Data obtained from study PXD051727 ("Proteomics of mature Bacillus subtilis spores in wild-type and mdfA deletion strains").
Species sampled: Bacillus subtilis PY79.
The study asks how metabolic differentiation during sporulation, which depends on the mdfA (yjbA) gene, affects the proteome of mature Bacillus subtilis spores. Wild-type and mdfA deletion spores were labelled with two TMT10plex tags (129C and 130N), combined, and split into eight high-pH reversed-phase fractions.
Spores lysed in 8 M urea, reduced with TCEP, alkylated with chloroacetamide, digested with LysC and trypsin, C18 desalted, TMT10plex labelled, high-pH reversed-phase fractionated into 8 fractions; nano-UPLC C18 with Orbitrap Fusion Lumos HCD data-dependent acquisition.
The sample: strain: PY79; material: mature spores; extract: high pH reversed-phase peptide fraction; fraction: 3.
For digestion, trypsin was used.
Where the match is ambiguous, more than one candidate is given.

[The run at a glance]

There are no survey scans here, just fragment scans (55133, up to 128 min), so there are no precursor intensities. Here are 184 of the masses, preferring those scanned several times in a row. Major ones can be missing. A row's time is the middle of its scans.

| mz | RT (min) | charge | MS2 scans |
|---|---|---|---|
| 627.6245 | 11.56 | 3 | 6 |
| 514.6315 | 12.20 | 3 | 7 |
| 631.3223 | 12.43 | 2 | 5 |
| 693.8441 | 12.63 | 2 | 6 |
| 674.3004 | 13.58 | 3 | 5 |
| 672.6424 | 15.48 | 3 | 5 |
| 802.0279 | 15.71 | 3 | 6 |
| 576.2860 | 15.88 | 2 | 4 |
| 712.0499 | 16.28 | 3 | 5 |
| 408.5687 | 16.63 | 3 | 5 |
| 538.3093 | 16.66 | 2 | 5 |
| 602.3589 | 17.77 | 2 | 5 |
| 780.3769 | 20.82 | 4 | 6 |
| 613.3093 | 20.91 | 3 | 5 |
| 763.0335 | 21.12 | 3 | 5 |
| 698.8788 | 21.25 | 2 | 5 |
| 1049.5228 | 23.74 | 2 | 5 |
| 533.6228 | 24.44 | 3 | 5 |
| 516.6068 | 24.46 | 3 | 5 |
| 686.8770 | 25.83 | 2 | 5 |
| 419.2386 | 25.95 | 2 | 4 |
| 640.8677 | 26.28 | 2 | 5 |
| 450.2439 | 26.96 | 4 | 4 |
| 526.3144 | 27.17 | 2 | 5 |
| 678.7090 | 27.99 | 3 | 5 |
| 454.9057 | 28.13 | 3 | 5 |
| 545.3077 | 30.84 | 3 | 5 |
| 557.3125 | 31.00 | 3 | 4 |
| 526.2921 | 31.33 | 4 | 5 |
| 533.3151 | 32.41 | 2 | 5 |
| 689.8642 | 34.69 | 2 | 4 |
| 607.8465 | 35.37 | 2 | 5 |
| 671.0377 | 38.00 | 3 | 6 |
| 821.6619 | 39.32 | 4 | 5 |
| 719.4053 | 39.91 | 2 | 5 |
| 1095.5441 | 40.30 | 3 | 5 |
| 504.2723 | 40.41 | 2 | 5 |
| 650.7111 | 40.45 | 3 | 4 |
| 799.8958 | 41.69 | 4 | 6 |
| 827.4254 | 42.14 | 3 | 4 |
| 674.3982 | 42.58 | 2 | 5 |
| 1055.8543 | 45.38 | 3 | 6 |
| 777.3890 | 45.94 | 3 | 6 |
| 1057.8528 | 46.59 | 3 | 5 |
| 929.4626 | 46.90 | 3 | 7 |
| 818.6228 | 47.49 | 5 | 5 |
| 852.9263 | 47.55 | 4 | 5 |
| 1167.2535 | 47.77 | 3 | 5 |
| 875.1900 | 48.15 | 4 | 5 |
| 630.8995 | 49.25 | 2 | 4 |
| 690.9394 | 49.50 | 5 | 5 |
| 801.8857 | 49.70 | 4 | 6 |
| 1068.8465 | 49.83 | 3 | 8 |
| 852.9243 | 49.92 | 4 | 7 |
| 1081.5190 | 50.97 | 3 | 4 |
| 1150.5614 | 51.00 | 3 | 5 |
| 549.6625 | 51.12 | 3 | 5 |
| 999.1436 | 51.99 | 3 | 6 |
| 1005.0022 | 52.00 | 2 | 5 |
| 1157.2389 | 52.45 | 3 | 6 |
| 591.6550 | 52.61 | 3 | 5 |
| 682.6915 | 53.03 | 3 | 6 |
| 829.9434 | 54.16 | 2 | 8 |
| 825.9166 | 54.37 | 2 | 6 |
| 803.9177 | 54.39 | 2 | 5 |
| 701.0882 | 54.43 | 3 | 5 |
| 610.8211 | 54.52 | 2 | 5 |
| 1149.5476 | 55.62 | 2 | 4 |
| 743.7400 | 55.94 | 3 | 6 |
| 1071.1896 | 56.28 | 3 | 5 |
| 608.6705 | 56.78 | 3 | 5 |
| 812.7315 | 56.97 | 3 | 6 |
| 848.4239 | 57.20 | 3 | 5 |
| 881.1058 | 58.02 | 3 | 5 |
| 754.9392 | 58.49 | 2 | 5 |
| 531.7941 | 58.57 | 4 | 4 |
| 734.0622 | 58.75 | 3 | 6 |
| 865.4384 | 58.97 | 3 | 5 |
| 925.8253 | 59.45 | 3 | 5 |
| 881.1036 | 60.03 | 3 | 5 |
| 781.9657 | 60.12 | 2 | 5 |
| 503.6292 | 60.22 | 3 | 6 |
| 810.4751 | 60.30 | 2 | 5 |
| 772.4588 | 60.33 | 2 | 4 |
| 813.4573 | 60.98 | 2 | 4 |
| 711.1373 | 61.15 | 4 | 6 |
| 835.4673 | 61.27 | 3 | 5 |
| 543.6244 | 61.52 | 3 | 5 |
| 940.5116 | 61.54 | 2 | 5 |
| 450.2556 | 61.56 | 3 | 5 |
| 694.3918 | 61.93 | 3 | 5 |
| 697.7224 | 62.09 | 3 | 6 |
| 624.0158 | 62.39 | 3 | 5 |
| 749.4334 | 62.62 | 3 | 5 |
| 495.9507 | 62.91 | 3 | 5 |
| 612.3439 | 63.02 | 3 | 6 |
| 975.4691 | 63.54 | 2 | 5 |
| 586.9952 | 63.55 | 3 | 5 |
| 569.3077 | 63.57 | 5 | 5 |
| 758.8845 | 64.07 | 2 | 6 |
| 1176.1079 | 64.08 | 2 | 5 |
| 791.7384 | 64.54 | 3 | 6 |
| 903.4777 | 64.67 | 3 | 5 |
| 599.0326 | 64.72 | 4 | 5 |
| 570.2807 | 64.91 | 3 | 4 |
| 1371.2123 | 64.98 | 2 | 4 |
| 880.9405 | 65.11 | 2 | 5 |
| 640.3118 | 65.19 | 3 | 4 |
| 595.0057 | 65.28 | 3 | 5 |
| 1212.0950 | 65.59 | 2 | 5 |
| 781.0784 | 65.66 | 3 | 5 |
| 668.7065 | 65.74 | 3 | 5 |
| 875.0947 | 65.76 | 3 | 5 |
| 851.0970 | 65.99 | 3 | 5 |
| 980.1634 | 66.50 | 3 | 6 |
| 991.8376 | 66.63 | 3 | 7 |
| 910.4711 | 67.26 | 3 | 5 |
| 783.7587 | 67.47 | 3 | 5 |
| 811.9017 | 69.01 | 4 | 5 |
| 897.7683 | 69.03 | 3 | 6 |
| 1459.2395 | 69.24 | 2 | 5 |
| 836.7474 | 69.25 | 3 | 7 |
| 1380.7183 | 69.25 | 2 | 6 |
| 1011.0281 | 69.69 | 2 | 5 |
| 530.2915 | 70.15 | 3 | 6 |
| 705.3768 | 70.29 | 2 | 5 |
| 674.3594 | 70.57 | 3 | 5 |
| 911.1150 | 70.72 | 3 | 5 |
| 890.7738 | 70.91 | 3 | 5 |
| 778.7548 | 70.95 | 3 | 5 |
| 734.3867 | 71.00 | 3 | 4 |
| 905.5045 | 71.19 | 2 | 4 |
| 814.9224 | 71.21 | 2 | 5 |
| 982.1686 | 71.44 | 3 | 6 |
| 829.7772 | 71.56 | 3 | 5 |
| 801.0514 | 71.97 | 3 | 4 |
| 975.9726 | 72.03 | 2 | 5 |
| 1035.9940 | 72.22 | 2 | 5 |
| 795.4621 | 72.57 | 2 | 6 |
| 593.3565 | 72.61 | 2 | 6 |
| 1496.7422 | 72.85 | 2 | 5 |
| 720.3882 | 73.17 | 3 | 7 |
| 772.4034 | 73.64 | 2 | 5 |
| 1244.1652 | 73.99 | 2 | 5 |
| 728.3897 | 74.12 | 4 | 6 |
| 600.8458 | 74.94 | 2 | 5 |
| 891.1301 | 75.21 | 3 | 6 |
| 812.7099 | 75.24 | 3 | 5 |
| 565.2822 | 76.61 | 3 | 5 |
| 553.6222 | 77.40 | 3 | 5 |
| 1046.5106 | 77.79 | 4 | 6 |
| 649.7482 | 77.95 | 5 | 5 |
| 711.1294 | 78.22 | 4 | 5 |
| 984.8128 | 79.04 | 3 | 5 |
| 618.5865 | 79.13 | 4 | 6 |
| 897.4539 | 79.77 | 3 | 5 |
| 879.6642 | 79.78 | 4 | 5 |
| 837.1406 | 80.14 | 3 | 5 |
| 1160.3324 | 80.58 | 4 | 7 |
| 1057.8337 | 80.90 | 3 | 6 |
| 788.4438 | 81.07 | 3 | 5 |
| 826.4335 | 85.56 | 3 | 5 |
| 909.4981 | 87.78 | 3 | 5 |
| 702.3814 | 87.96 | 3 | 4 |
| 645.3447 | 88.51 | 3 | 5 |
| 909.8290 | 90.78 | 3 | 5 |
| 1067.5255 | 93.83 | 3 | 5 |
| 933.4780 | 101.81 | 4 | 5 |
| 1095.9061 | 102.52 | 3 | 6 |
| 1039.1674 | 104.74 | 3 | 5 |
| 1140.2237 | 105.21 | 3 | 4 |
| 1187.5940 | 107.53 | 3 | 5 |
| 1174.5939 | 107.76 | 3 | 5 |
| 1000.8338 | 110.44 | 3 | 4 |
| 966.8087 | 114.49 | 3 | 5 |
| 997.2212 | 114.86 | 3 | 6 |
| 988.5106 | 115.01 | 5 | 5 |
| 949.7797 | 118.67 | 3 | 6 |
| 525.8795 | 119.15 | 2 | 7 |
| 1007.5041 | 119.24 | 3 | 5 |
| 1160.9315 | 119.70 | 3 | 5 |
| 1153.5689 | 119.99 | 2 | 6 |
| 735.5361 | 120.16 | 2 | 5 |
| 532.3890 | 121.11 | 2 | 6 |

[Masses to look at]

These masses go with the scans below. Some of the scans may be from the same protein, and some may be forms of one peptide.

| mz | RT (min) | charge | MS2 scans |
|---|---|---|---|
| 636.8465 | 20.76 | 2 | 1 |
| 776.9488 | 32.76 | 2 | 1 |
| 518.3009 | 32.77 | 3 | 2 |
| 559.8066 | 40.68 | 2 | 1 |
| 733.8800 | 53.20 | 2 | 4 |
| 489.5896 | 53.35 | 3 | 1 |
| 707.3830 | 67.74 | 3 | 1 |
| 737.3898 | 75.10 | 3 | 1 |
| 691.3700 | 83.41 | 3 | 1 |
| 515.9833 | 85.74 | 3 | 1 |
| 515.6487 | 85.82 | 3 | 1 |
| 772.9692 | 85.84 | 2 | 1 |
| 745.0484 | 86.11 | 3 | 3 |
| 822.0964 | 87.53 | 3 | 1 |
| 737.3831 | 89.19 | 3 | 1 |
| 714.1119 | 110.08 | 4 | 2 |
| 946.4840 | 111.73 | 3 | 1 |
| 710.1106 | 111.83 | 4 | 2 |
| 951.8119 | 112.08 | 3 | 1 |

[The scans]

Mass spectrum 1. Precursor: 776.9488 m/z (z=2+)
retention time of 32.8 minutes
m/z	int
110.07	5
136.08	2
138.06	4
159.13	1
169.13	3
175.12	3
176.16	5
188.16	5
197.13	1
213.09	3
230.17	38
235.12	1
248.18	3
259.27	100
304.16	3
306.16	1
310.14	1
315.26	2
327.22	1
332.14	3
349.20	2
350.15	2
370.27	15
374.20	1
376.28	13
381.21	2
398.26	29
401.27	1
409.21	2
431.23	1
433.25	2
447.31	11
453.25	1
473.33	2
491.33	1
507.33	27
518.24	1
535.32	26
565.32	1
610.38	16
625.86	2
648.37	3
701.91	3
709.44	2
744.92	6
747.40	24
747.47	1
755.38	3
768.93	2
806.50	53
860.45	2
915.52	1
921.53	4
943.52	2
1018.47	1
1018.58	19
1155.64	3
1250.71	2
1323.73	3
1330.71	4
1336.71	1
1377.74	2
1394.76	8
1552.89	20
Putative peptide: (tmt)-PAHPDPVYAK(tmt) (firm, 99%)
Protein: Uncharacterized protein YjqC (yjqC, O34423)
Interpreted peaks: {"y5": 806.50, "tag ion": 230.17, "b2": 398.26, "a3": 507.33, "b3": 535.32, "b5": 747.40, "parent": 1552.89, "y7": 1018.58, "y3": 610.38, "a2": 370.27, "y1": 376.28, "y2": 447.31, "immonium H": 110.07, "y6": 921.53, "y8": 1155.64, "internal-PV-CO": 169.13, "internal-PD": 213.09, "internal-PDPV": 409.21, "y4": 709.44, "internal-HPD": 350.15, "b7": 943.52, "immonium Y": 136.08, "a7": 915.52, "internal-HP": 235.12, "internal-PDP": 310.14, "b5++": 374.20, "b1": 327.22, "internal-AHP": 306.16, "internal-PV": 197.13, "internal-PVYA": 431.23}

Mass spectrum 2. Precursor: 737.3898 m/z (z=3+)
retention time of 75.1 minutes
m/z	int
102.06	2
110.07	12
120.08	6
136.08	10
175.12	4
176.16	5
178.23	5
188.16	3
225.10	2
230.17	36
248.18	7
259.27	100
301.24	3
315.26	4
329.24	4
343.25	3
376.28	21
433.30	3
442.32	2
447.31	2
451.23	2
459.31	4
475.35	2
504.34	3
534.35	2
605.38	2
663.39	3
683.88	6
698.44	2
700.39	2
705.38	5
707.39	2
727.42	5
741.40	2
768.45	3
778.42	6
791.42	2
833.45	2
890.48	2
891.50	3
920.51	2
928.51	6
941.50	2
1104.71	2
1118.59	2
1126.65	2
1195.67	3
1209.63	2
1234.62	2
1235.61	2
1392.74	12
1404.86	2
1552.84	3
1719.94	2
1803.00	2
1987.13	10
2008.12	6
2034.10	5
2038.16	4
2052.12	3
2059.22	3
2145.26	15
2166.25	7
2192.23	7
Putative peptide: (tmt)-VSIM(ox)DYLDHIDESAK(tmt) (good, 90%)
Protein: Shikimate dehydrogenase (NADP(+)) (aroE, P54374)
Interpreted peaks: {"tag ion": 230.17, "y1": 376.28, "immonium H": 110.07, "immonium Y": 136.08, "y5": 778.42, "b5-CH4SO": 727.42, "b1": 329.24, "y4": 663.39, "y6": 891.50, "a1": 301.24, "y2": 447.31, "b5": 791.42, "y3": 534.35, "immonium E": 102.06, "b8-CH4SO": 1118.59, "b6-CH4SO": 890.48}

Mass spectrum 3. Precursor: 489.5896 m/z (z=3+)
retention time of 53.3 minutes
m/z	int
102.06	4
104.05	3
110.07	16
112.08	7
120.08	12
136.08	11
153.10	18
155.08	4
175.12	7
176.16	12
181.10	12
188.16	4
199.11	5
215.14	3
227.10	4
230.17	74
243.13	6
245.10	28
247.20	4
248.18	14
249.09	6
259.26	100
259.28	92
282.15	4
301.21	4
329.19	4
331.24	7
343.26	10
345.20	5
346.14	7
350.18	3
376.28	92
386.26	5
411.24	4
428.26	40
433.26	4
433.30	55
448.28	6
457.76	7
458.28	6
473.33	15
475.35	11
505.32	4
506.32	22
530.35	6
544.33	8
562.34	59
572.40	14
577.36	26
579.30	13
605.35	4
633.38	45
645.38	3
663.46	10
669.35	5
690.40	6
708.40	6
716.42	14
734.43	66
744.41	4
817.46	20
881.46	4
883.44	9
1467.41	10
Putative peptide: (tmt)-LYAMTDDPGVR (good, 90%)
Protein: Uncharacterized protein YjqC (yjqC, O34423)
Interpreted peaks: {"tag ion": 230.17, "y4": 428.26, "b3": 577.36, "b2": 506.32, "immonium Y": 136.08, "b1": 343.26, "y1": 175.12, "b4": 708.40, "y4-NH3": 411.24, "immonium M": 104.05}

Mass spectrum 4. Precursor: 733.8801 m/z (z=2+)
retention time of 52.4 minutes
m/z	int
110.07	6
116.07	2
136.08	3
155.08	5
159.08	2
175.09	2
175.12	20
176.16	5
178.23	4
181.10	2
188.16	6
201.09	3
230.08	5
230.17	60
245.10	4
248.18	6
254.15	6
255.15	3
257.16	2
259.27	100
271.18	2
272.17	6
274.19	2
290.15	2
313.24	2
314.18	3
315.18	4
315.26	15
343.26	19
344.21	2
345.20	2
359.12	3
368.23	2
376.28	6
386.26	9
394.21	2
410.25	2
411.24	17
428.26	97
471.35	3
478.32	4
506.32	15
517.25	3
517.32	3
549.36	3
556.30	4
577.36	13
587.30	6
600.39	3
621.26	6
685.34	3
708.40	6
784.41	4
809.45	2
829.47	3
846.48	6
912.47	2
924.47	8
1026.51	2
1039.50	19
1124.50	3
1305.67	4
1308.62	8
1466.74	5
The same neutral mass as scan 3, in a different charge state. The peaks in common include that scan's b1, b2, b3, b4, y1 and y4.
Putative peptide: (tmt)-LYAMTDDPGVR (firm, 99%)
Protein: Uncharacterized protein YjqC (yjqC, O34423)
Interpreted peaks: {"y4": 428.26, "tag ion": 230.17, "y1": 175.12, "b7": 1039.50, "b1": 343.26, "y4-NH3": 411.24, "b2": 506.32, "a1": 315.26, "b3": 577.36, "b6": 924.47, "internal-PGV": 254.15, "b4": 708.40, "internal-PG": 155.08, "a2": 478.32, "y3-NH3": 314.18, "a3": 549.36, "y10": 1124.50, "immonium Y": 136.08, "y2": 274.19, "y4-H2O": 410.25, "b5": 809.45, "y2-NH3": 257.16}

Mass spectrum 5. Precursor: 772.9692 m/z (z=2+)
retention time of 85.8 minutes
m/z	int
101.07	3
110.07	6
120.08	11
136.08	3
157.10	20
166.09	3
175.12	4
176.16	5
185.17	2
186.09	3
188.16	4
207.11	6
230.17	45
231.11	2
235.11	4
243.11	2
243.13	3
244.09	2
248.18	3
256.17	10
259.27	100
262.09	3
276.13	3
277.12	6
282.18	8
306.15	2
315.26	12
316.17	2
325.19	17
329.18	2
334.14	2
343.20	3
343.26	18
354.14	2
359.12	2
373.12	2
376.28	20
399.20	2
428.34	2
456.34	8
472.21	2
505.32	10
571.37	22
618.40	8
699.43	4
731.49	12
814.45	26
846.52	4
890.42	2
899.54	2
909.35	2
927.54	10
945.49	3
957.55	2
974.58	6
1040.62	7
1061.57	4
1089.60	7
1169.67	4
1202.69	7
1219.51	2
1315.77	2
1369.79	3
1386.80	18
Putative peptide: (tmt)-LIDQDLLEK(tmt) (firm, 99%)
Protein: Uncharacterized protein YpbG (ypbG, P50733)
Interpreted peaks: {"tag ion": 230.17, "b5": 814.45, "b3": 571.37, "y1": 376.28, "b1": 343.26, "a1": 315.26, "y4": 731.49, "b6": 927.54, "y2": 505.32, "b2": 456.34, "y3": 618.40, "y7": 1089.60, "y8": 1202.69, "b7": 1040.62, "y6": 974.58, "b4": 699.43, "b8": 1169.67, "y5": 846.52, "immonium Q": 101.07, "y6-NH3": 957.55, "a6": 899.54, "internal-IDQD": 472.21, "a2": 428.34, "internal-DQD": 359.12}

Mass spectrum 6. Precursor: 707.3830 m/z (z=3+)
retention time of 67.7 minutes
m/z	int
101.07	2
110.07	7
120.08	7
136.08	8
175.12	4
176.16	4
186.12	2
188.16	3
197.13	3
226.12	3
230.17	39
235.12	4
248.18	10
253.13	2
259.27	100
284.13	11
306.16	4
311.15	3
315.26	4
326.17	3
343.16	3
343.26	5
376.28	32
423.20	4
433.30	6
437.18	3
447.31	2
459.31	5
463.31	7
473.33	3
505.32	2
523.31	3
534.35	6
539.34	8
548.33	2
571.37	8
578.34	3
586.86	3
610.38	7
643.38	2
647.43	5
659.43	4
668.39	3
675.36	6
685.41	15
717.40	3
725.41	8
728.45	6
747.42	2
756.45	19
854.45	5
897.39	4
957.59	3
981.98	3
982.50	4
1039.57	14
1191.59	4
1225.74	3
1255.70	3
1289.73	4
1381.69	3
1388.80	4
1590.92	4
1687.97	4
Putative peptide: (tmt)-LLDNAPADVQEDAYK(tmt) (firm, 99%)
Protein: Uncharacterized protein YjqC (yjqC, O34423)
Interpreted peaks: {"tag ion": 230.17, "y1": 376.28, "b5": 756.45, "b4": 685.41, "b8": 1039.57, "internal-PAD": 284.13, "immonium Y": 136.08, "y2": 539.34, "y4": 725.41, "b3": 571.37, "y3": 610.38, "a5": 728.45, "b1": 343.26, "y5": 854.45, "a1": 315.26, "b4-NH3": 668.39, "internal-LDN": 343.16, "immonium Q": 101.07}

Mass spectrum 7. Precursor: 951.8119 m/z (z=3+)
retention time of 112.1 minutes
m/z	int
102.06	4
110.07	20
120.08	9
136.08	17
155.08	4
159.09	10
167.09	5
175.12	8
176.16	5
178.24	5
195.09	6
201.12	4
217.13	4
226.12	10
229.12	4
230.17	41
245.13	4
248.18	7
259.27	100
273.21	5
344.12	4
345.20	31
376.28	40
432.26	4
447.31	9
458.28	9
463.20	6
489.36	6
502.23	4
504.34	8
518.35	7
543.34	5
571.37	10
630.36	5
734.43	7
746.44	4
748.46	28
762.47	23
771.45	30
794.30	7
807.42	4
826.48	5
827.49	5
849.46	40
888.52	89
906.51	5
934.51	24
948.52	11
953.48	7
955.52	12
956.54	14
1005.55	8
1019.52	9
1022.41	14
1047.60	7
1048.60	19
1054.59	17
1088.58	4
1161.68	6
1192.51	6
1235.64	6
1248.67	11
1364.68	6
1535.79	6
Putative peptide: (tmt)-DLLYDVGTEEIGHVEM(ox)LATM(ox)ISR (good, 90%)
Protein: Uncharacterized protein YjqC (yjqC, O34423)
Interpreted peaks: {"tag ion": 230.17, "b5": 849.46, "b1": 345.20, "immonium H": 110.07, "immonium Y": 136.08, "b6": 948.52, "b3": 571.37, "b2": 458.28, "y9-CH4SO": 1019.52, "y1": 175.12, "b7": 1005.55, "b4": 734.43, "b10": 1364.68, "b9": 1235.64, "y6-CH4SO": 630.36, "b8-H2O": 1088.58, "y2-NH3": 245.13, "immonium E": 102.06}

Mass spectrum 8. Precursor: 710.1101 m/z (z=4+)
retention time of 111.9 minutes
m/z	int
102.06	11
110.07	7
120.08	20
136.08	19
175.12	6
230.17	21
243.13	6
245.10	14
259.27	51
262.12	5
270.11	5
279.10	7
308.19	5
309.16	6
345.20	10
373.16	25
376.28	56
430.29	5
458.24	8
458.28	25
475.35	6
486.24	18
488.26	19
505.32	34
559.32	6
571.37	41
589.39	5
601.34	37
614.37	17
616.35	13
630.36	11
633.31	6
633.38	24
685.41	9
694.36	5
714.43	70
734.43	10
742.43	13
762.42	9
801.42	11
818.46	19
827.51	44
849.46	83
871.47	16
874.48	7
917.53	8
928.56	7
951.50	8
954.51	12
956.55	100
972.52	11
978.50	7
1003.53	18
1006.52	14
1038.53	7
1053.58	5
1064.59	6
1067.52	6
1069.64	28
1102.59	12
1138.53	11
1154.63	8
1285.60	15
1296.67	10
Compared with scan 7, this peptide measures about 16.00 Da lighter. Recurring here: that scan's b1, b2, b3, b4, b5 and y1.
Putative peptide: (tmt)-DLLYDVGTEEIGHVEMLATM(ox)ISR (good, 85%) or (tmt)-DLLYDVGTEEIGHVEM(ox)LATMISR (speculative, 5%)
Protein: Uncharacterized protein YjqC (yjqC, O34423)
Interpreted peaks for the leading candidate: {"b5": 849.46, "b3": 571.37, "b2": 458.28, "tag ion": 230.17, "immonium Y": 136.08, "y9-CH4SO": 1003.53, "y10-CH4SO": 1102.59, "y6-CH4SO": 630.36, "immonium E": 102.06, "b1": 345.20, "b4": 734.43, "y12-CH4SO": 1296.67, "immonium H": 110.07, "y8-CH4SO": 874.48, "y9": 1067.52, "y5-CH4SO": 559.32, "y1": 175.12, "y6": 694.36, "a2": 430.29}
Likely interfering peptide: (tmt)-EEILLEIPM(ox)QIFC(cam)ESEQEK(tmt), 4+, precursor 710.62. Ions: y1 376.28, b2 488.26, y2 505.32, b3 601.34, y3 633.38, b4 714.43, y4 762.42, b5 827.51, b6 956.55, y6 978.50, b7 1069.64, y7 1138.53, y8 1285.60

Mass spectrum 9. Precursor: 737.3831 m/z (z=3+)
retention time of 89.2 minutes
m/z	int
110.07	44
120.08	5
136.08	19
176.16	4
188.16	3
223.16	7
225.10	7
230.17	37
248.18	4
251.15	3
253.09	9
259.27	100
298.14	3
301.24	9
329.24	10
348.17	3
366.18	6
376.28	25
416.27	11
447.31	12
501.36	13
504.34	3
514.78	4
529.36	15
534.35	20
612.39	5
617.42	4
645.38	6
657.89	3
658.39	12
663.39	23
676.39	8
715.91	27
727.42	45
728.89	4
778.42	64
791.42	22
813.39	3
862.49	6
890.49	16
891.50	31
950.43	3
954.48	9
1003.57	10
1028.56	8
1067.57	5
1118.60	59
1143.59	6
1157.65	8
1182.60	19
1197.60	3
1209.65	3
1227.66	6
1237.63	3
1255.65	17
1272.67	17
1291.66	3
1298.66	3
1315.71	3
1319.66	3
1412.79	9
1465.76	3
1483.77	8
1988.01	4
Same precursor as scan 2, but 14 min later. Shared peaks include scan 2's b1, b5, y1, y2, y3, y4, y5 and y6.
Putative peptide: (tmt)-VSIM(ox)DYLDHIDESAK(tmt) (firm, 99%)
Protein: Shikimate dehydrogenase (NADP(+)) (aroE, P54374)
Interpreted peaks: {"y5": 778.42, "b8-CH4SO": 1118.60, "b5-CH4SO": 727.42, "immonium H": 110.07, "tag ion": 230.17, "y6": 891.50, "y1": 376.28, "y4": 663.39, "b5": 791.42, "y3": 534.35, "immonium Y": 136.08, "b8": 1182.60, "b9-CH4SO": 1255.65, "b6-CH4SO": 890.49, "b3": 529.36, "a3": 501.36, "y2": 447.31, "b2": 416.27, "b1": 329.24, "b7-CH4SO": 1003.57, "internal-DH": 253.09, "b6": 954.48, "a1": 301.24, "b11-CH4SO": 1483.77, "y7": 1028.56, "b4": 676.39, "internal-DH-CO": 225.10, "internal-HI-CO": 223.16, "y8": 1143.59, "y4-H2O": 645.38, "internal-LDH": 366.18, "b4-CH4SO": 612.39, "b7": 1067.57, "y7++": 514.78, "b9": 1319.66, "internal-HI": 251.15, "a9": 1291.66}

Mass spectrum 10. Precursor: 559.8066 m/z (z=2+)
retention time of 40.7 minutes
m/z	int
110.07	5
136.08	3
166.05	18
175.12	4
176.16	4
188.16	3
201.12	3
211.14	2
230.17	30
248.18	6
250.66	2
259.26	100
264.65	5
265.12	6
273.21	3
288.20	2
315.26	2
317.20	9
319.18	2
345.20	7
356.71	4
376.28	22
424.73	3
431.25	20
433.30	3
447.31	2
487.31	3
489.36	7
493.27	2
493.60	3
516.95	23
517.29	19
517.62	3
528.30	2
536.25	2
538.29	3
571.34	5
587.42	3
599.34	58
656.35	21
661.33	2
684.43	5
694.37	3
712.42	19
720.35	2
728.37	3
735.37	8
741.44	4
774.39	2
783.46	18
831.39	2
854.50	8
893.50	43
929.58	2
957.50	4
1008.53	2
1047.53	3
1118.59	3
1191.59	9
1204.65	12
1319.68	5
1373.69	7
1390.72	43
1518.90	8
Putative peptide: (tmt)-SNPAIAAVM(ox) (firm, 99%)
Protein: Uncharacterized protein YjqC (yjqC, O34423)
Interpreted peaks: {"b4": 599.34, "tag ion": 230.17, "b2": 431.25, "b5": 712.42, "b6": 783.46, "y1": 166.05, "b1": 317.20, "b7": 854.50, "y2": 265.12, "a4": 571.34, "a5": 684.43, "y2-CH4SO": 201.12, "b3": 528.30}

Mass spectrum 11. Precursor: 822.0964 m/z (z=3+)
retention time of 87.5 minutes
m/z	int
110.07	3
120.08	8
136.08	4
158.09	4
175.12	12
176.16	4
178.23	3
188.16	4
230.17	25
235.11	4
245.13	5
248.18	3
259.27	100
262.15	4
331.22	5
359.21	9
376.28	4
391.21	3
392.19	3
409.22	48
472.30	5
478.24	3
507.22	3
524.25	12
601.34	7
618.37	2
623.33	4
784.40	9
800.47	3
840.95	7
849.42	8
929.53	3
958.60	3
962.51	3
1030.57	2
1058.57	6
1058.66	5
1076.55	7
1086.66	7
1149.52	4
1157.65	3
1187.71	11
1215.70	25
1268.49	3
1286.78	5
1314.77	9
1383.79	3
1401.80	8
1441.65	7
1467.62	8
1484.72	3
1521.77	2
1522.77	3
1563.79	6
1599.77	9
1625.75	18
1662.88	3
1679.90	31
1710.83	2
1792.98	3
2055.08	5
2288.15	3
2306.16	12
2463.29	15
Putative peptide: (tmt)-ELEK(tmt)QEVSYDLFN(deam)FSR isolated at M+1 (good, 90%)
Protein: Uncharacterized protein YjqC (yjqC, O34423)
Interpreted peaks: {"y3": 409.22, "b10": 1679.90, "tag ion": 230.17, "b6": 1215.70, "parent": 2463.29, "y4": 524.25, "y1": 175.12, "a6": 1187.71, "y6": 784.40, "b1": 359.21, "b7": 1314.77, "b8": 1401.80, "immonium F": 120.08, "b5": 1086.66, "b3": 601.34, "a1": 331.22, "b2": 472.30, "b13": 2055.08, "y2-NH3": 245.13, "a7": 1286.78, "a5": 1058.66, "y1-NH3": 158.09, "internal-FS": 235.11, "y9": 1149.52, "immonium Y": 136.08, "y2": 262.15, "b4": 958.60, "y3-NH3": 392.19, "y4-NH3": 507.22, "b8-H2O": 1383.79, "b11": 1792.98, "y3-H2O": 391.21}

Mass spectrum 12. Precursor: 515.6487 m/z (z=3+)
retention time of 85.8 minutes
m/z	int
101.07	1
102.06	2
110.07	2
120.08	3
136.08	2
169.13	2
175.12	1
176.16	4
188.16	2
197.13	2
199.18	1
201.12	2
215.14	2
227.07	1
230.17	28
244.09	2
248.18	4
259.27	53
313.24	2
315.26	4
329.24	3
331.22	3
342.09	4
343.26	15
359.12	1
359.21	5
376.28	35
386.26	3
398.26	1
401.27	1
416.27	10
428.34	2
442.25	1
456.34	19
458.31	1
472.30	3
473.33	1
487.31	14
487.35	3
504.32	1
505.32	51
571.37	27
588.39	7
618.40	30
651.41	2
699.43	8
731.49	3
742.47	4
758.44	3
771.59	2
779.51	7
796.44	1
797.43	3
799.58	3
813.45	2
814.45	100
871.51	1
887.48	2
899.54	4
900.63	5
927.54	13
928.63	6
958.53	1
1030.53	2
The same neutral mass as scan 5, in a different charge state and at about the same time. Shared peaks include that scan's b3, b4, b5, b6, y1, y2, y3 and y4.
Putative peptide: (tmt)-LIDQDLLEK(tmt) (firm, 99%)
Protein: Uncharacterized protein YpbG (ypbG, P50733)
Interpreted peaks: {"b5": 814.45, "y2": 505.32, "y1": 376.28, "y3": 618.40, "tag ion": 230.17, "b3": 571.37, "b2": 456.34, "b1": 343.26, "y2-H2O": 487.31, "b6": 927.54, "b4": 699.43, "a1": 315.26, "a6": 899.54, "y4": 731.49, "b5-NH3": 797.43, "internal-DQ": 244.09, "immonium E": 102.06, "a2": 428.34, "immonium Q": 101.07, "internal-DQD": 359.12, "b5-H2O": 796.44}

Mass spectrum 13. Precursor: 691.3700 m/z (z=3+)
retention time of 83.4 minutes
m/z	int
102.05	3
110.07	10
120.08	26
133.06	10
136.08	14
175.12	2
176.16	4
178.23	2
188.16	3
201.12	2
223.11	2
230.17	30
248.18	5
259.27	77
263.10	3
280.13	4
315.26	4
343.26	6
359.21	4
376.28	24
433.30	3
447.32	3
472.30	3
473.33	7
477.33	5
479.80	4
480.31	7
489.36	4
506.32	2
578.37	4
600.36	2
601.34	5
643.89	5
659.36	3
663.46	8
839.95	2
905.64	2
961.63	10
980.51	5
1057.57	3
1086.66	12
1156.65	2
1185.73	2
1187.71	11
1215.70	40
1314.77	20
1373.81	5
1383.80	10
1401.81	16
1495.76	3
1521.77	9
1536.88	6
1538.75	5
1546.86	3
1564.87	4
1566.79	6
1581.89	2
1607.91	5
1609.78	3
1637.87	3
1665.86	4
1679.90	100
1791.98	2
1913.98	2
Putative peptide: (tmt)-ELEK(tmt)QEVSYDLFN (firm, 99%)
Protein: Uncharacterized protein YjqC (yjqC, O34423)
Interpreted peaks: {"b10": 1679.90, "b6": 1215.70, "tag ion": 230.17, "immonium F": 120.08, "b7": 1314.77, "b8": 1401.81, "immonium Y": 136.08, "b5": 1086.66, "a6": 1187.71, "b8-H2O": 1383.80, "y1": 133.06, "a9": 1536.88, "b3": 601.34, "a8": 1373.81, "b4++": 479.80, "b1": 359.21, "b9": 1564.87, "y2": 280.13, "y2-NH3": 263.10, "b2": 472.30, "immonium E": 102.05, "b9-H2O": 1546.86}

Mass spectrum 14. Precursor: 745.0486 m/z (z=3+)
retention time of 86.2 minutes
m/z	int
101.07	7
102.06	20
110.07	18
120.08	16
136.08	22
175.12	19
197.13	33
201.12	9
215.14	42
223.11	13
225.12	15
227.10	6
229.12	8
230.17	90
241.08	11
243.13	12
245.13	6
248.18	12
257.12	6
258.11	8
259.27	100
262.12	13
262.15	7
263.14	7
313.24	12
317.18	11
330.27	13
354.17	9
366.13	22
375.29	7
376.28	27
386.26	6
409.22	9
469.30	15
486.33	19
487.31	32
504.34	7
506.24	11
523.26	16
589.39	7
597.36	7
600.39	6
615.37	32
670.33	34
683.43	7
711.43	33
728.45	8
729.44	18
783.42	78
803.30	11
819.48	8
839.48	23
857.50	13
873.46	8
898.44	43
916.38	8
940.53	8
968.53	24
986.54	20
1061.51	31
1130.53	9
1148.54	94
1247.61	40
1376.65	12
Putative peptide: ELEK(tmt)QEVSYDLFNFSR (firm, 99%)
Protein: Uncharacterized protein YjqC (yjqC, O34423)
Interpreted peaks: {"y9": 1148.54, "tag ion": 230.17, "y6": 783.42, "y7": 898.44, "a2": 215.14, "y10": 1247.61, "y5": 670.33, "b4-H2O": 711.43, "internal-EK(tmt)": 487.31, "internal-EK(tmt)Q": 615.37, "y8": 1061.51, "b6-H2O": 968.53, "b5-H2O": 839.48, "internal-SYD": 366.13, "immonium Y": 136.08, "a1": 102.06, "b6": 986.54, "y1": 175.12, "internal-K(tmt)Q": 486.33, "b4": 729.44, "immonium F": 120.08, "y4": 523.26, "b2-H2O": 225.12, "internal-EK(tmt)-H2O": 469.30, "b5": 857.50, "internal-FN": 262.12, "b2": 243.13, "y11": 1376.65, "y4-NH3": 506.24, "b3-H2O": 354.17, "y9-H2O": 1130.53, "y3": 409.22, "internal-EV-CO": 201.12, "internal-QE": 258.11, "internal-LEK(tmt)Q": 728.45, "internal-EV": 229.12, "immonium Q": 101.07, "internal-EK(tmt)Q-H2O": 597.36, "y2": 262.15, "internal-LEK(tmt)": 600.39, "y2-NH3": 245.13}

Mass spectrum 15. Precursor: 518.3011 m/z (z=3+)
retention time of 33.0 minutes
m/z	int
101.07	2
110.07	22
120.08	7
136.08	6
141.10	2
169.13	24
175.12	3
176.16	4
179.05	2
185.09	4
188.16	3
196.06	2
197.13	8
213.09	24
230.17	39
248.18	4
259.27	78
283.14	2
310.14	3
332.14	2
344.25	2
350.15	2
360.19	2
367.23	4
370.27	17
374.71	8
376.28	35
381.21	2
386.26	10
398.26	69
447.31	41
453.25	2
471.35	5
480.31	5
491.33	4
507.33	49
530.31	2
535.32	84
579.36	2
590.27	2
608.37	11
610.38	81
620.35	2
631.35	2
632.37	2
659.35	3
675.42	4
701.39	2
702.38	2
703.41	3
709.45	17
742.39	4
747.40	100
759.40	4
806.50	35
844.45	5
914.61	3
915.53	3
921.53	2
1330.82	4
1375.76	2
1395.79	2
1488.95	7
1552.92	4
Same neutral mass as scan 1, at another charge and at about the same time. The peaks in common include that scan's b3, b5, y1, y2, y3, y4, y5 and y6.
Putative peptide: (tmt)-PAHPDPVYAK(tmt) (firm, 99%)
Protein: Uncharacterized protein YjqC (yjqC, O34423)
Interpreted peaks: {"b5": 747.40, "b3": 535.32, "y3": 610.38, "b2": 398.26, "a3": 507.33, "y2": 447.31, "tag ion": 230.17, "y5": 806.50, "y1": 376.28, "internal-PV-CO": 169.13, "internal-PD": 213.09, "immonium H": 110.07, "y4": 709.45, "a2": 370.27, "internal-PV": 197.13, "immonium Y": 136.08, "b6": 844.45, "internal-PD-CO": 185.09, "internal-PDP": 310.14, "b4": 632.37, "internal-PVY": 360.19, "y6": 921.53, "internal-HPD": 350.15}

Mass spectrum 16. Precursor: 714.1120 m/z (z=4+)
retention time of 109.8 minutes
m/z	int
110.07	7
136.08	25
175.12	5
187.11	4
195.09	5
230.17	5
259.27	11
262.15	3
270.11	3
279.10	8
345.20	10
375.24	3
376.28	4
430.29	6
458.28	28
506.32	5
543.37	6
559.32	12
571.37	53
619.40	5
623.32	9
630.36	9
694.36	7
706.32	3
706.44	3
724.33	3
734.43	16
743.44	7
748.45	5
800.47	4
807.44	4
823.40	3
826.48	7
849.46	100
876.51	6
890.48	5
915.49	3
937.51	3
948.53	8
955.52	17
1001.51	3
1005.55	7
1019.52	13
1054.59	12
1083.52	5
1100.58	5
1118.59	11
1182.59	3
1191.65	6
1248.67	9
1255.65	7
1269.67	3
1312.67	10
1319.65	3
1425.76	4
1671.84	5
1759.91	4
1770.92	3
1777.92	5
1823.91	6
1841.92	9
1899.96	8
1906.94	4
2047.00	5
Same neutral mass as scan 7, in a different charge state, but 2 min earlier. Shared peaks include that scan's b1, b2, b3, b4, b5, b6, b7 and y1.
Putative peptide: (tmt)-DLLYDVGTEEIGHVEM(ox)LATM(ox)ISR (firm, 99%)
Protein: Uncharacterized protein YjqC (yjqC, O34423)
Interpreted peaks: {"b5": 849.46, "b3": 571.37, "b2": 458.28, "immonium Y": 136.08, "b4": 734.43, "y9-CH4SO": 1019.52, "y5-CH4SO": 559.32, "y10-CH4SO": 1118.59, "b1": 345.20, "y12-CH4SO": 1312.67, "y6-CH4SO": 630.36, "y5": 623.32, "y17-CH4SO": 1841.92, "internal-YD": 279.10, "b6": 948.53, "b15": 1899.96, "y11-CH4SO": 1255.65, "y7-CH4SO": 743.44, "b7": 1005.55, "y6": 694.36, "immonium H": 110.07, "a3": 543.37, "a2": 430.29, "y8-CH4SO": 890.48, "internal-GH": 195.09, "y1": 175.12, "tag ion": 230.17, "y9": 1083.52, "b16": 2047.00, "b13": 1671.84, "y13-CH4SO": 1425.76, "y7": 807.44, "y10": 1182.59, "y3": 375.24, "y2": 262.15, "y11": 1319.65, "b14": 1770.92, "a4": 706.44}

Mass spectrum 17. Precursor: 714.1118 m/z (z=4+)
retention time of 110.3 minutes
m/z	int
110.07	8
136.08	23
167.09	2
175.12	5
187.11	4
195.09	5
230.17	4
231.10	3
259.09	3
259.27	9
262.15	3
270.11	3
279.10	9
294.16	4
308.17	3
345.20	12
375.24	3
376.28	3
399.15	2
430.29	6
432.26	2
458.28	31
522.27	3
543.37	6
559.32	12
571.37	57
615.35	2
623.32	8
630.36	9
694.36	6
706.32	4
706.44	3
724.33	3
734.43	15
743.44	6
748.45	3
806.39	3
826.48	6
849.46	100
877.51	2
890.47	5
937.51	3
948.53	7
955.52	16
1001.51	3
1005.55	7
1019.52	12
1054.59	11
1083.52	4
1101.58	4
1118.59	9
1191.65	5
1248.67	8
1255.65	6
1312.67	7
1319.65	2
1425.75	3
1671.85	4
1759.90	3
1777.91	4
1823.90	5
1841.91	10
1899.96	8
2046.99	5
Same precursor as scan 16. The peaks in common include that scan's b16, y1, y2, y3, y5, y6, y9 and y11.
Putative peptide: (tmt)-DLLYDVGTEEIGHVEM(ox)LATM(ox)ISR (firm, 99%)
Protein: Uncharacterized protein YjqC (yjqC, O34423)
Interpreted peaks: {"b5": 849.46, "b3": 571.37, "b2": 458.28, "immonium Y": 136.08, "b4": 734.43, "b1": 345.20, "y9-CH4SO": 1019.52, "y5-CH4SO": 559.32, "y17-CH4SO": 1841.91, "internal-YD": 279.10, "y6-CH4SO": 630.36, "y10-CH4SO": 1118.59, "immonium H": 110.07, "b15": 1899.96, "y5": 623.32, "y12-CH4SO": 1312.67, "b6": 948.53, "b7": 1005.55, "y11-CH4SO": 1255.65, "y7-CH4SO": 743.44, "y6": 694.36, "a2": 430.29, "a3": 543.37, "internal-GH": 195.09, "y8-CH4SO": 890.47, "y1": 175.12, "b16": 2046.99, "y9": 1083.52, "tag ion": 230.17, "b13": 1671.85, "internal-GHV": 294.16, "y2": 262.15, "internal-IGH": 308.17, "y3": 375.24, "a4": 706.44, "y13-CH4SO": 1425.75, "internal-EE": 259.09, "y4": 522.27, "internal-TE": 231.10, "internal-GH-CO": 167.09, "y11": 1319.65}

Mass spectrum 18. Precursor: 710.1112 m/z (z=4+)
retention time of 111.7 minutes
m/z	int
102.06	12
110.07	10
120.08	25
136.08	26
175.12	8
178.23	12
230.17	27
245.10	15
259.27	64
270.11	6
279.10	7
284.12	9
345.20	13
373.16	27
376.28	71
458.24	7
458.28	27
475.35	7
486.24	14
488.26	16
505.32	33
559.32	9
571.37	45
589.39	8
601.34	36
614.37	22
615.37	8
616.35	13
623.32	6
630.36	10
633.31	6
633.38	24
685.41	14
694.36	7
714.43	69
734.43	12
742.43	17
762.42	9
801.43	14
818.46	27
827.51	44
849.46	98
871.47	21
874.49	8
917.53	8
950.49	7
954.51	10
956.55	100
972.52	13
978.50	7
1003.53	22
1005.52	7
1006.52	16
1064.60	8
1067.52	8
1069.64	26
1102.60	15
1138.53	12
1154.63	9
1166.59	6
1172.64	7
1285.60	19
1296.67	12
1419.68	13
Same precursor as scan 8 and at about the same time. Shared peaks include scan 8's b1, b2, b3, b4, b5, y1, y6 and y9.
Putative peptide: (tmt)-DLLYDVGTEEIGHVEMLATM(ox)ISR (firm, 98%)
Protein: Uncharacterized protein YjqC (yjqC, O34423)
Interpreted peaks: {"b5": 849.46, "b3": 571.37, "b2": 458.28, "tag ion": 230.17, "immonium Y": 136.08, "y9-CH4SO": 1003.53, "y10-CH4SO": 1102.60, "b1": 345.20, "b4": 734.43, "immonium E": 102.06, "y12-CH4SO": 1296.67, "immonium H": 110.07, "y6-CH4SO": 630.36, "y5-CH4SO": 559.32, "y9": 1067.52, "y8-CH4SO": 874.49, "y1": 175.12, "y6": 694.36, "y5": 623.32, "y10": 1166.59}

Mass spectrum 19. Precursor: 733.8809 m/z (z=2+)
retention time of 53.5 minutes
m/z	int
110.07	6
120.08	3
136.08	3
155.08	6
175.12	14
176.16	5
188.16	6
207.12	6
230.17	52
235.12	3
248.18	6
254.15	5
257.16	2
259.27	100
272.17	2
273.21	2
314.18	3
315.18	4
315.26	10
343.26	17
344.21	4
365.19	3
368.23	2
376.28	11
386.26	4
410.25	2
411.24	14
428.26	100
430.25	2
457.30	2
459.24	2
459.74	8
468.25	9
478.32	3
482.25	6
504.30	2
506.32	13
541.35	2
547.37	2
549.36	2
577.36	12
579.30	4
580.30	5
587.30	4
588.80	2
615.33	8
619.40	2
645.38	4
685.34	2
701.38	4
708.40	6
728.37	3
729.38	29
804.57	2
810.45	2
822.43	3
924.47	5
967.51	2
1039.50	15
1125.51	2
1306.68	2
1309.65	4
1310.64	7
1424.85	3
Same neutral mass as scan 3, at another charge and at about the same time. The peaks in common include scan 3's b1, b2, b3, b4, y1 and y4.
Putative peptide: (tmt)-LYAMTDDPGVR (firm, 99%)
Protein: Uncharacterized protein YjqC (yjqC, O34423)
Interpreted peaks: {"y4": 428.26, "tag ion": 230.17, "b1": 343.26, "b7": 1039.50, "y4-NH3": 411.24, "y1": 175.12, "b2": 506.32, "b3": 577.36, "a1": 315.26, "b4": 708.40, "internal-PGV": 254.15, "b6": 924.47, "immonium Y": 136.08, "a2": 478.32, "y3-NH3": 314.18, "a3": 549.36, "y2-NH3": 257.16, "y4-H2O": 410.25}

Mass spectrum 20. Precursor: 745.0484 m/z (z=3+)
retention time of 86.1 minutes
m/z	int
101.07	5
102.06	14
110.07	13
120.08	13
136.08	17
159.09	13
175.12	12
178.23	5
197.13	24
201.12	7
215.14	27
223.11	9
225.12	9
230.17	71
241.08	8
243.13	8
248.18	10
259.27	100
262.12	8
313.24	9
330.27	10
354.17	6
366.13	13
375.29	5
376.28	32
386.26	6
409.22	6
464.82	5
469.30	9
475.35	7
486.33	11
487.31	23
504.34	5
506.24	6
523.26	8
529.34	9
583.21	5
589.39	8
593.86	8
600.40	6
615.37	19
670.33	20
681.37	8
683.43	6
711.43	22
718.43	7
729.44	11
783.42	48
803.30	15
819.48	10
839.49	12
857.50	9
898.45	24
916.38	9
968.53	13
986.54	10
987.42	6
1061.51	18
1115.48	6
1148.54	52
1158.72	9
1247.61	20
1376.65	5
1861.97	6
The same precursor as scan 14 and at about the same time. The peaks in common include that scan's y4, y5, y6, y7, y8, y9, y10 and y11.
Putative peptide: ELEK(tmt)QEVSYDLFNFSR (firm, 99%)
Protein: Uncharacterized protein YjqC (yjqC, O34423)
Interpreted peaks: {"tag ion": 230.17, "y9": 1148.54, "y6": 783.42, "a2": 215.14, "y7": 898.45, "internal-EK(tmt)": 487.31, "b4-H2O": 711.43, "y5": 670.33, "y10": 1247.61, "internal-EK(tmt)Q": 615.37, "y8": 1061.51, "immonium Y": 136.08, "a1": 102.06, "b6-H2O": 968.53, "internal-SYD": 366.13, "immonium F": 120.08, "y1": 175.12, "b5-H2O": 839.49, "b4": 729.44, "internal-K(tmt)Q": 486.33, "b6": 986.54, "internal-EK(tmt)-H2O": 469.30, "b2-H2O": 225.12, "b5": 857.50, "internal-FN": 262.12, "y4": 523.26, "b2": 243.13, "b3-H2O": 354.17, "internal-LEK(tmt)": 600.40, "y4-NH3": 506.24, "y13": 1861.97, "y3": 409.22, "y11": 1376.65, "immonium Q": 101.07}

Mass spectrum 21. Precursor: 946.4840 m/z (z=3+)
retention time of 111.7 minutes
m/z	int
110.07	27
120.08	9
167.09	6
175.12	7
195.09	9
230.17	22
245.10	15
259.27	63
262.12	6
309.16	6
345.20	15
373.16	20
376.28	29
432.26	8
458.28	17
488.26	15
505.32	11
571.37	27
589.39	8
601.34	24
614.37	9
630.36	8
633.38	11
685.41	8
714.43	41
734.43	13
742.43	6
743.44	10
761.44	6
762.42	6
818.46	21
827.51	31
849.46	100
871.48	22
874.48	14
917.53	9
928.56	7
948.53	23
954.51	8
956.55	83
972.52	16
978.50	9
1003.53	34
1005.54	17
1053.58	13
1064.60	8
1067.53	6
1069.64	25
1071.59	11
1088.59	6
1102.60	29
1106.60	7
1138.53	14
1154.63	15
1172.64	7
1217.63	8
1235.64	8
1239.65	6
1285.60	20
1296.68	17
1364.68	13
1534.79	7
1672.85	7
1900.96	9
Same neutral mass as scan 18, in a different charge state and at about the same time. A modification may sit on another residue here, which would move the fragments between the two sites. Recurring here: scan 18's b1, b2, b3, b4, b5, y1 and y9.
Putative peptide: (tmt)-DLLYDVGTEEIGHVEM(ox)LATMISR (tentative, 60%) or (tmt)-DLLYDVGTEEIGHVEMLATM(ox)ISR (speculative, 35%)
Protein: Uncharacterized protein YjqC (yjqC, O34423)
Interpreted peaks for the leading candidate: {"b5": 849.46, "y9-CH4SO": 1003.53, "y10-CH4SO": 1102.60, "immonium H": 110.07, "b3": 571.37, "b6": 948.53, "tag ion": 230.17, "b7": 1005.54, "y12-CH4SO": 1296.68, "b2": 458.28, "b1": 345.20, "y8-CH4SO": 874.48, "b10": 1364.68, "b4": 734.43, "b9-H2O": 1217.63, "b9": 1235.64, "y1": 175.12, "b12": 1534.79, "b8": 1106.60, "b8-H2O": 1088.59, "y9": 1067.53, "y11-CH4SO": 1239.65}
Likely interfering peptide: (tmt)-EEILLEIPM(ox)QIFC(cam)ESEQEK(tmt), 3+, precursor 947.16. Ions: y1 376.28, b2 488.26, y2 505.32, b3 601.34, y3 633.38, b4 714.43, y4 762.42, b5 827.51, b6 956.55, y6 978.50, b7 1069.64, y7 1138.53, y8 1285.60

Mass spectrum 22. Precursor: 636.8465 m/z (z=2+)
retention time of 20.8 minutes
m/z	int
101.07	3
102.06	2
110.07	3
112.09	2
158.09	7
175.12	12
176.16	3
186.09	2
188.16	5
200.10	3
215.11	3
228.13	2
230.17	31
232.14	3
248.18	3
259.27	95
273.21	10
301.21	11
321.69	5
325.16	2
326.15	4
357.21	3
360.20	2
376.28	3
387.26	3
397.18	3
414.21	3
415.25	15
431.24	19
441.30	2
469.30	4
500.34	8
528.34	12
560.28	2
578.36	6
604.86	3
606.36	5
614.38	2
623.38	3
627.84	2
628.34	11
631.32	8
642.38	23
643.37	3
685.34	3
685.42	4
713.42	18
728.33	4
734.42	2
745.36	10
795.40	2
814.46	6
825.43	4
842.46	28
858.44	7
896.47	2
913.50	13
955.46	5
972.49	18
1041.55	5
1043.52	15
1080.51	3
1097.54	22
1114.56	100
Putative peptide: (tmt)-ANLNAEAQGR (firm, 99%)
Protein: Uncharacterized protein YjqC (yjqC, O34423)
Interpreted peaks: {"tag ion": 230.17, "b6": 842.46, "b4": 642.38, "y4": 431.24, "y9": 972.49, "b5": 713.42, "b2": 415.25, "b7": 913.50, "y1": 175.12, "b3": 528.34, "b1": 301.21, "parent-NH3++": 628.34, "a1": 273.21, "y7": 745.36, "y6": 631.32, "a3": 500.34, "y1-NH3": 158.09, "y8": 858.44, "a6": 814.46, "y9-NH3": 955.46, "b8": 1041.55, "y7-NH3": 728.33, "b6-NH3": 825.43, "a5": 685.42, "y2-NH3": 215.11, "internal-AQ": 200.10, "y2": 232.14, "y4-NH3": 414.21, "immonium Q": 101.07, "a2": 387.26, "immonium R-NH3": 112.09, "internal-NL": 228.13, "internal-NA": 186.09, "a4": 614.38, "y3": 360.20, "immonium E": 102.06, "parent-H2O++": 627.84, "y5": 560.28, "b7-NH3": 896.47}

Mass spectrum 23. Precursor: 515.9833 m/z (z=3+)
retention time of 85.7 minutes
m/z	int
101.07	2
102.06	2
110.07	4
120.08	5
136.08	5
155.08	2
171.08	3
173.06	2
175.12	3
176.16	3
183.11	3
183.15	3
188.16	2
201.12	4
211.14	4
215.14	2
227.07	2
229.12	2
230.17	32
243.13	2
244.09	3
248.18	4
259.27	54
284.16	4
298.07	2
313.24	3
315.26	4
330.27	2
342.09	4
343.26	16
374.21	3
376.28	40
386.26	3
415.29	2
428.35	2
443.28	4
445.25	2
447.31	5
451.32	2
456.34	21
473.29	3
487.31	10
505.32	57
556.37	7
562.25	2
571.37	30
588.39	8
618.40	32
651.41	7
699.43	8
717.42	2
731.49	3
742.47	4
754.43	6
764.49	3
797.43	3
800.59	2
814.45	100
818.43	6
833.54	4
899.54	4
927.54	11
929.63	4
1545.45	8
Putative peptide: (tmt)-LIDQDLLEK(tmt) isolated at M+1 (firm, 99%)
Protein: Uncharacterized protein YpbG (ypbG, P50733)
Interpreted peaks: {"b5": 814.45, "y2": 505.32, "y1": 376.28, "y3": 618.40, "tag ion": 230.17, "b3": 571.37, "b2": 456.34, "b1": 343.26, "b6": 927.54, "y2-H2O": 487.31, "b4": 699.43, "a1": 315.26, "a6": 899.54, "internal-ID-CO": 201.12, "b5-NH3": 797.43, "internal-DQ": 244.09, "y4": 731.49, "internal-LE-CO": 215.14, "a2": 428.35, "internal-ID": 229.12, "immonium E": 102.06, "immonium Q": 101.07, "internal-LE": 243.13}

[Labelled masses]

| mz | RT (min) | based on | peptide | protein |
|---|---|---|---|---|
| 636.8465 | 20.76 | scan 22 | (tmt)-ANLNAEAQGR | yjqC |
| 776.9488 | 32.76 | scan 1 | (tmt)-PAHPDPVYAK(tmt) | yjqC |
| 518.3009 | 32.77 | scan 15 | (tmt)-PAHPDPVYAK(tmt) | yjqC |
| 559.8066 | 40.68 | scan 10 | (tmt)-SNPAIAAVM(ox) | yjqC |
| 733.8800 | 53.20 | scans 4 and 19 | (tmt)-LYAMTDDPGVR | yjqC |
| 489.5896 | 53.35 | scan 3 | (tmt)-LYAMTDDPGVR | yjqC |
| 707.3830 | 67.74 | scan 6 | (tmt)-LLDNAPADVQEDAYK(tmt) | yjqC |
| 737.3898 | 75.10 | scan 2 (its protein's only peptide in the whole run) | (tmt)-VSIM(ox)DYLDHIDESAK(tmt) | aroE (rests on one peptide) |
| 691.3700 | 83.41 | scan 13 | (tmt)-ELEK(tmt)QEVSYDLFN | yjqC |
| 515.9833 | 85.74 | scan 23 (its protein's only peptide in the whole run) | (tmt)-LIDQDLLEK(tmt) isolated at M+1 | ypbG (rests on one peptide) |
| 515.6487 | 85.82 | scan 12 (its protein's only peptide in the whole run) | (tmt)-LIDQDLLEK(tmt) | ypbG (rests on one peptide) |
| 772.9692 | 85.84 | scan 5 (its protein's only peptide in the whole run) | (tmt)-LIDQDLLEK(tmt) | ypbG (rests on one peptide) |
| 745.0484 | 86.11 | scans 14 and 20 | ELEK(tmt)QEVSYDLFNFSR | yjqC |
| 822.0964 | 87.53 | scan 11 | (tmt)-ELEK(tmt)QEVSYDLFN(deam)FSR isolated at M+1 | yjqC |
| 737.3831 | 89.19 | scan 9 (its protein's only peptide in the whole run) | (tmt)-VSIM(ox)DYLDHIDESAK(tmt) | aroE (rests on one peptide) |
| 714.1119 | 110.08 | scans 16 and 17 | (tmt)-DLLYDVGTEEIGHVEM(ox)LATM(ox)ISR | yjqC |
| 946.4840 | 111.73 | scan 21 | (tmt)-DLLYDVGTEEIGHVEM(ox)LATMISR (site uncertain) | yjqC |
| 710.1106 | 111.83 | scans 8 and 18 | (tmt)-DLLYDVGTEEIGHVEMLATM(ox)ISR | yjqC |
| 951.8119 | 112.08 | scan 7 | (tmt)-DLLYDVGTEEIGHVEM(ox)LATM(ox)ISR | yjqC |

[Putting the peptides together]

- Scans 1, 3, 4, 6, 7, 8, 10, 11, 13, 14, 15, 16, 17, 18, 19, 20, 21 and 22: 8 peptides of Uncharacterized protein YjqC (yjqC, O34423). These scans cover residues 14-23, 57-103, 145-154, 160-170 and 210-225 of its 278 residues.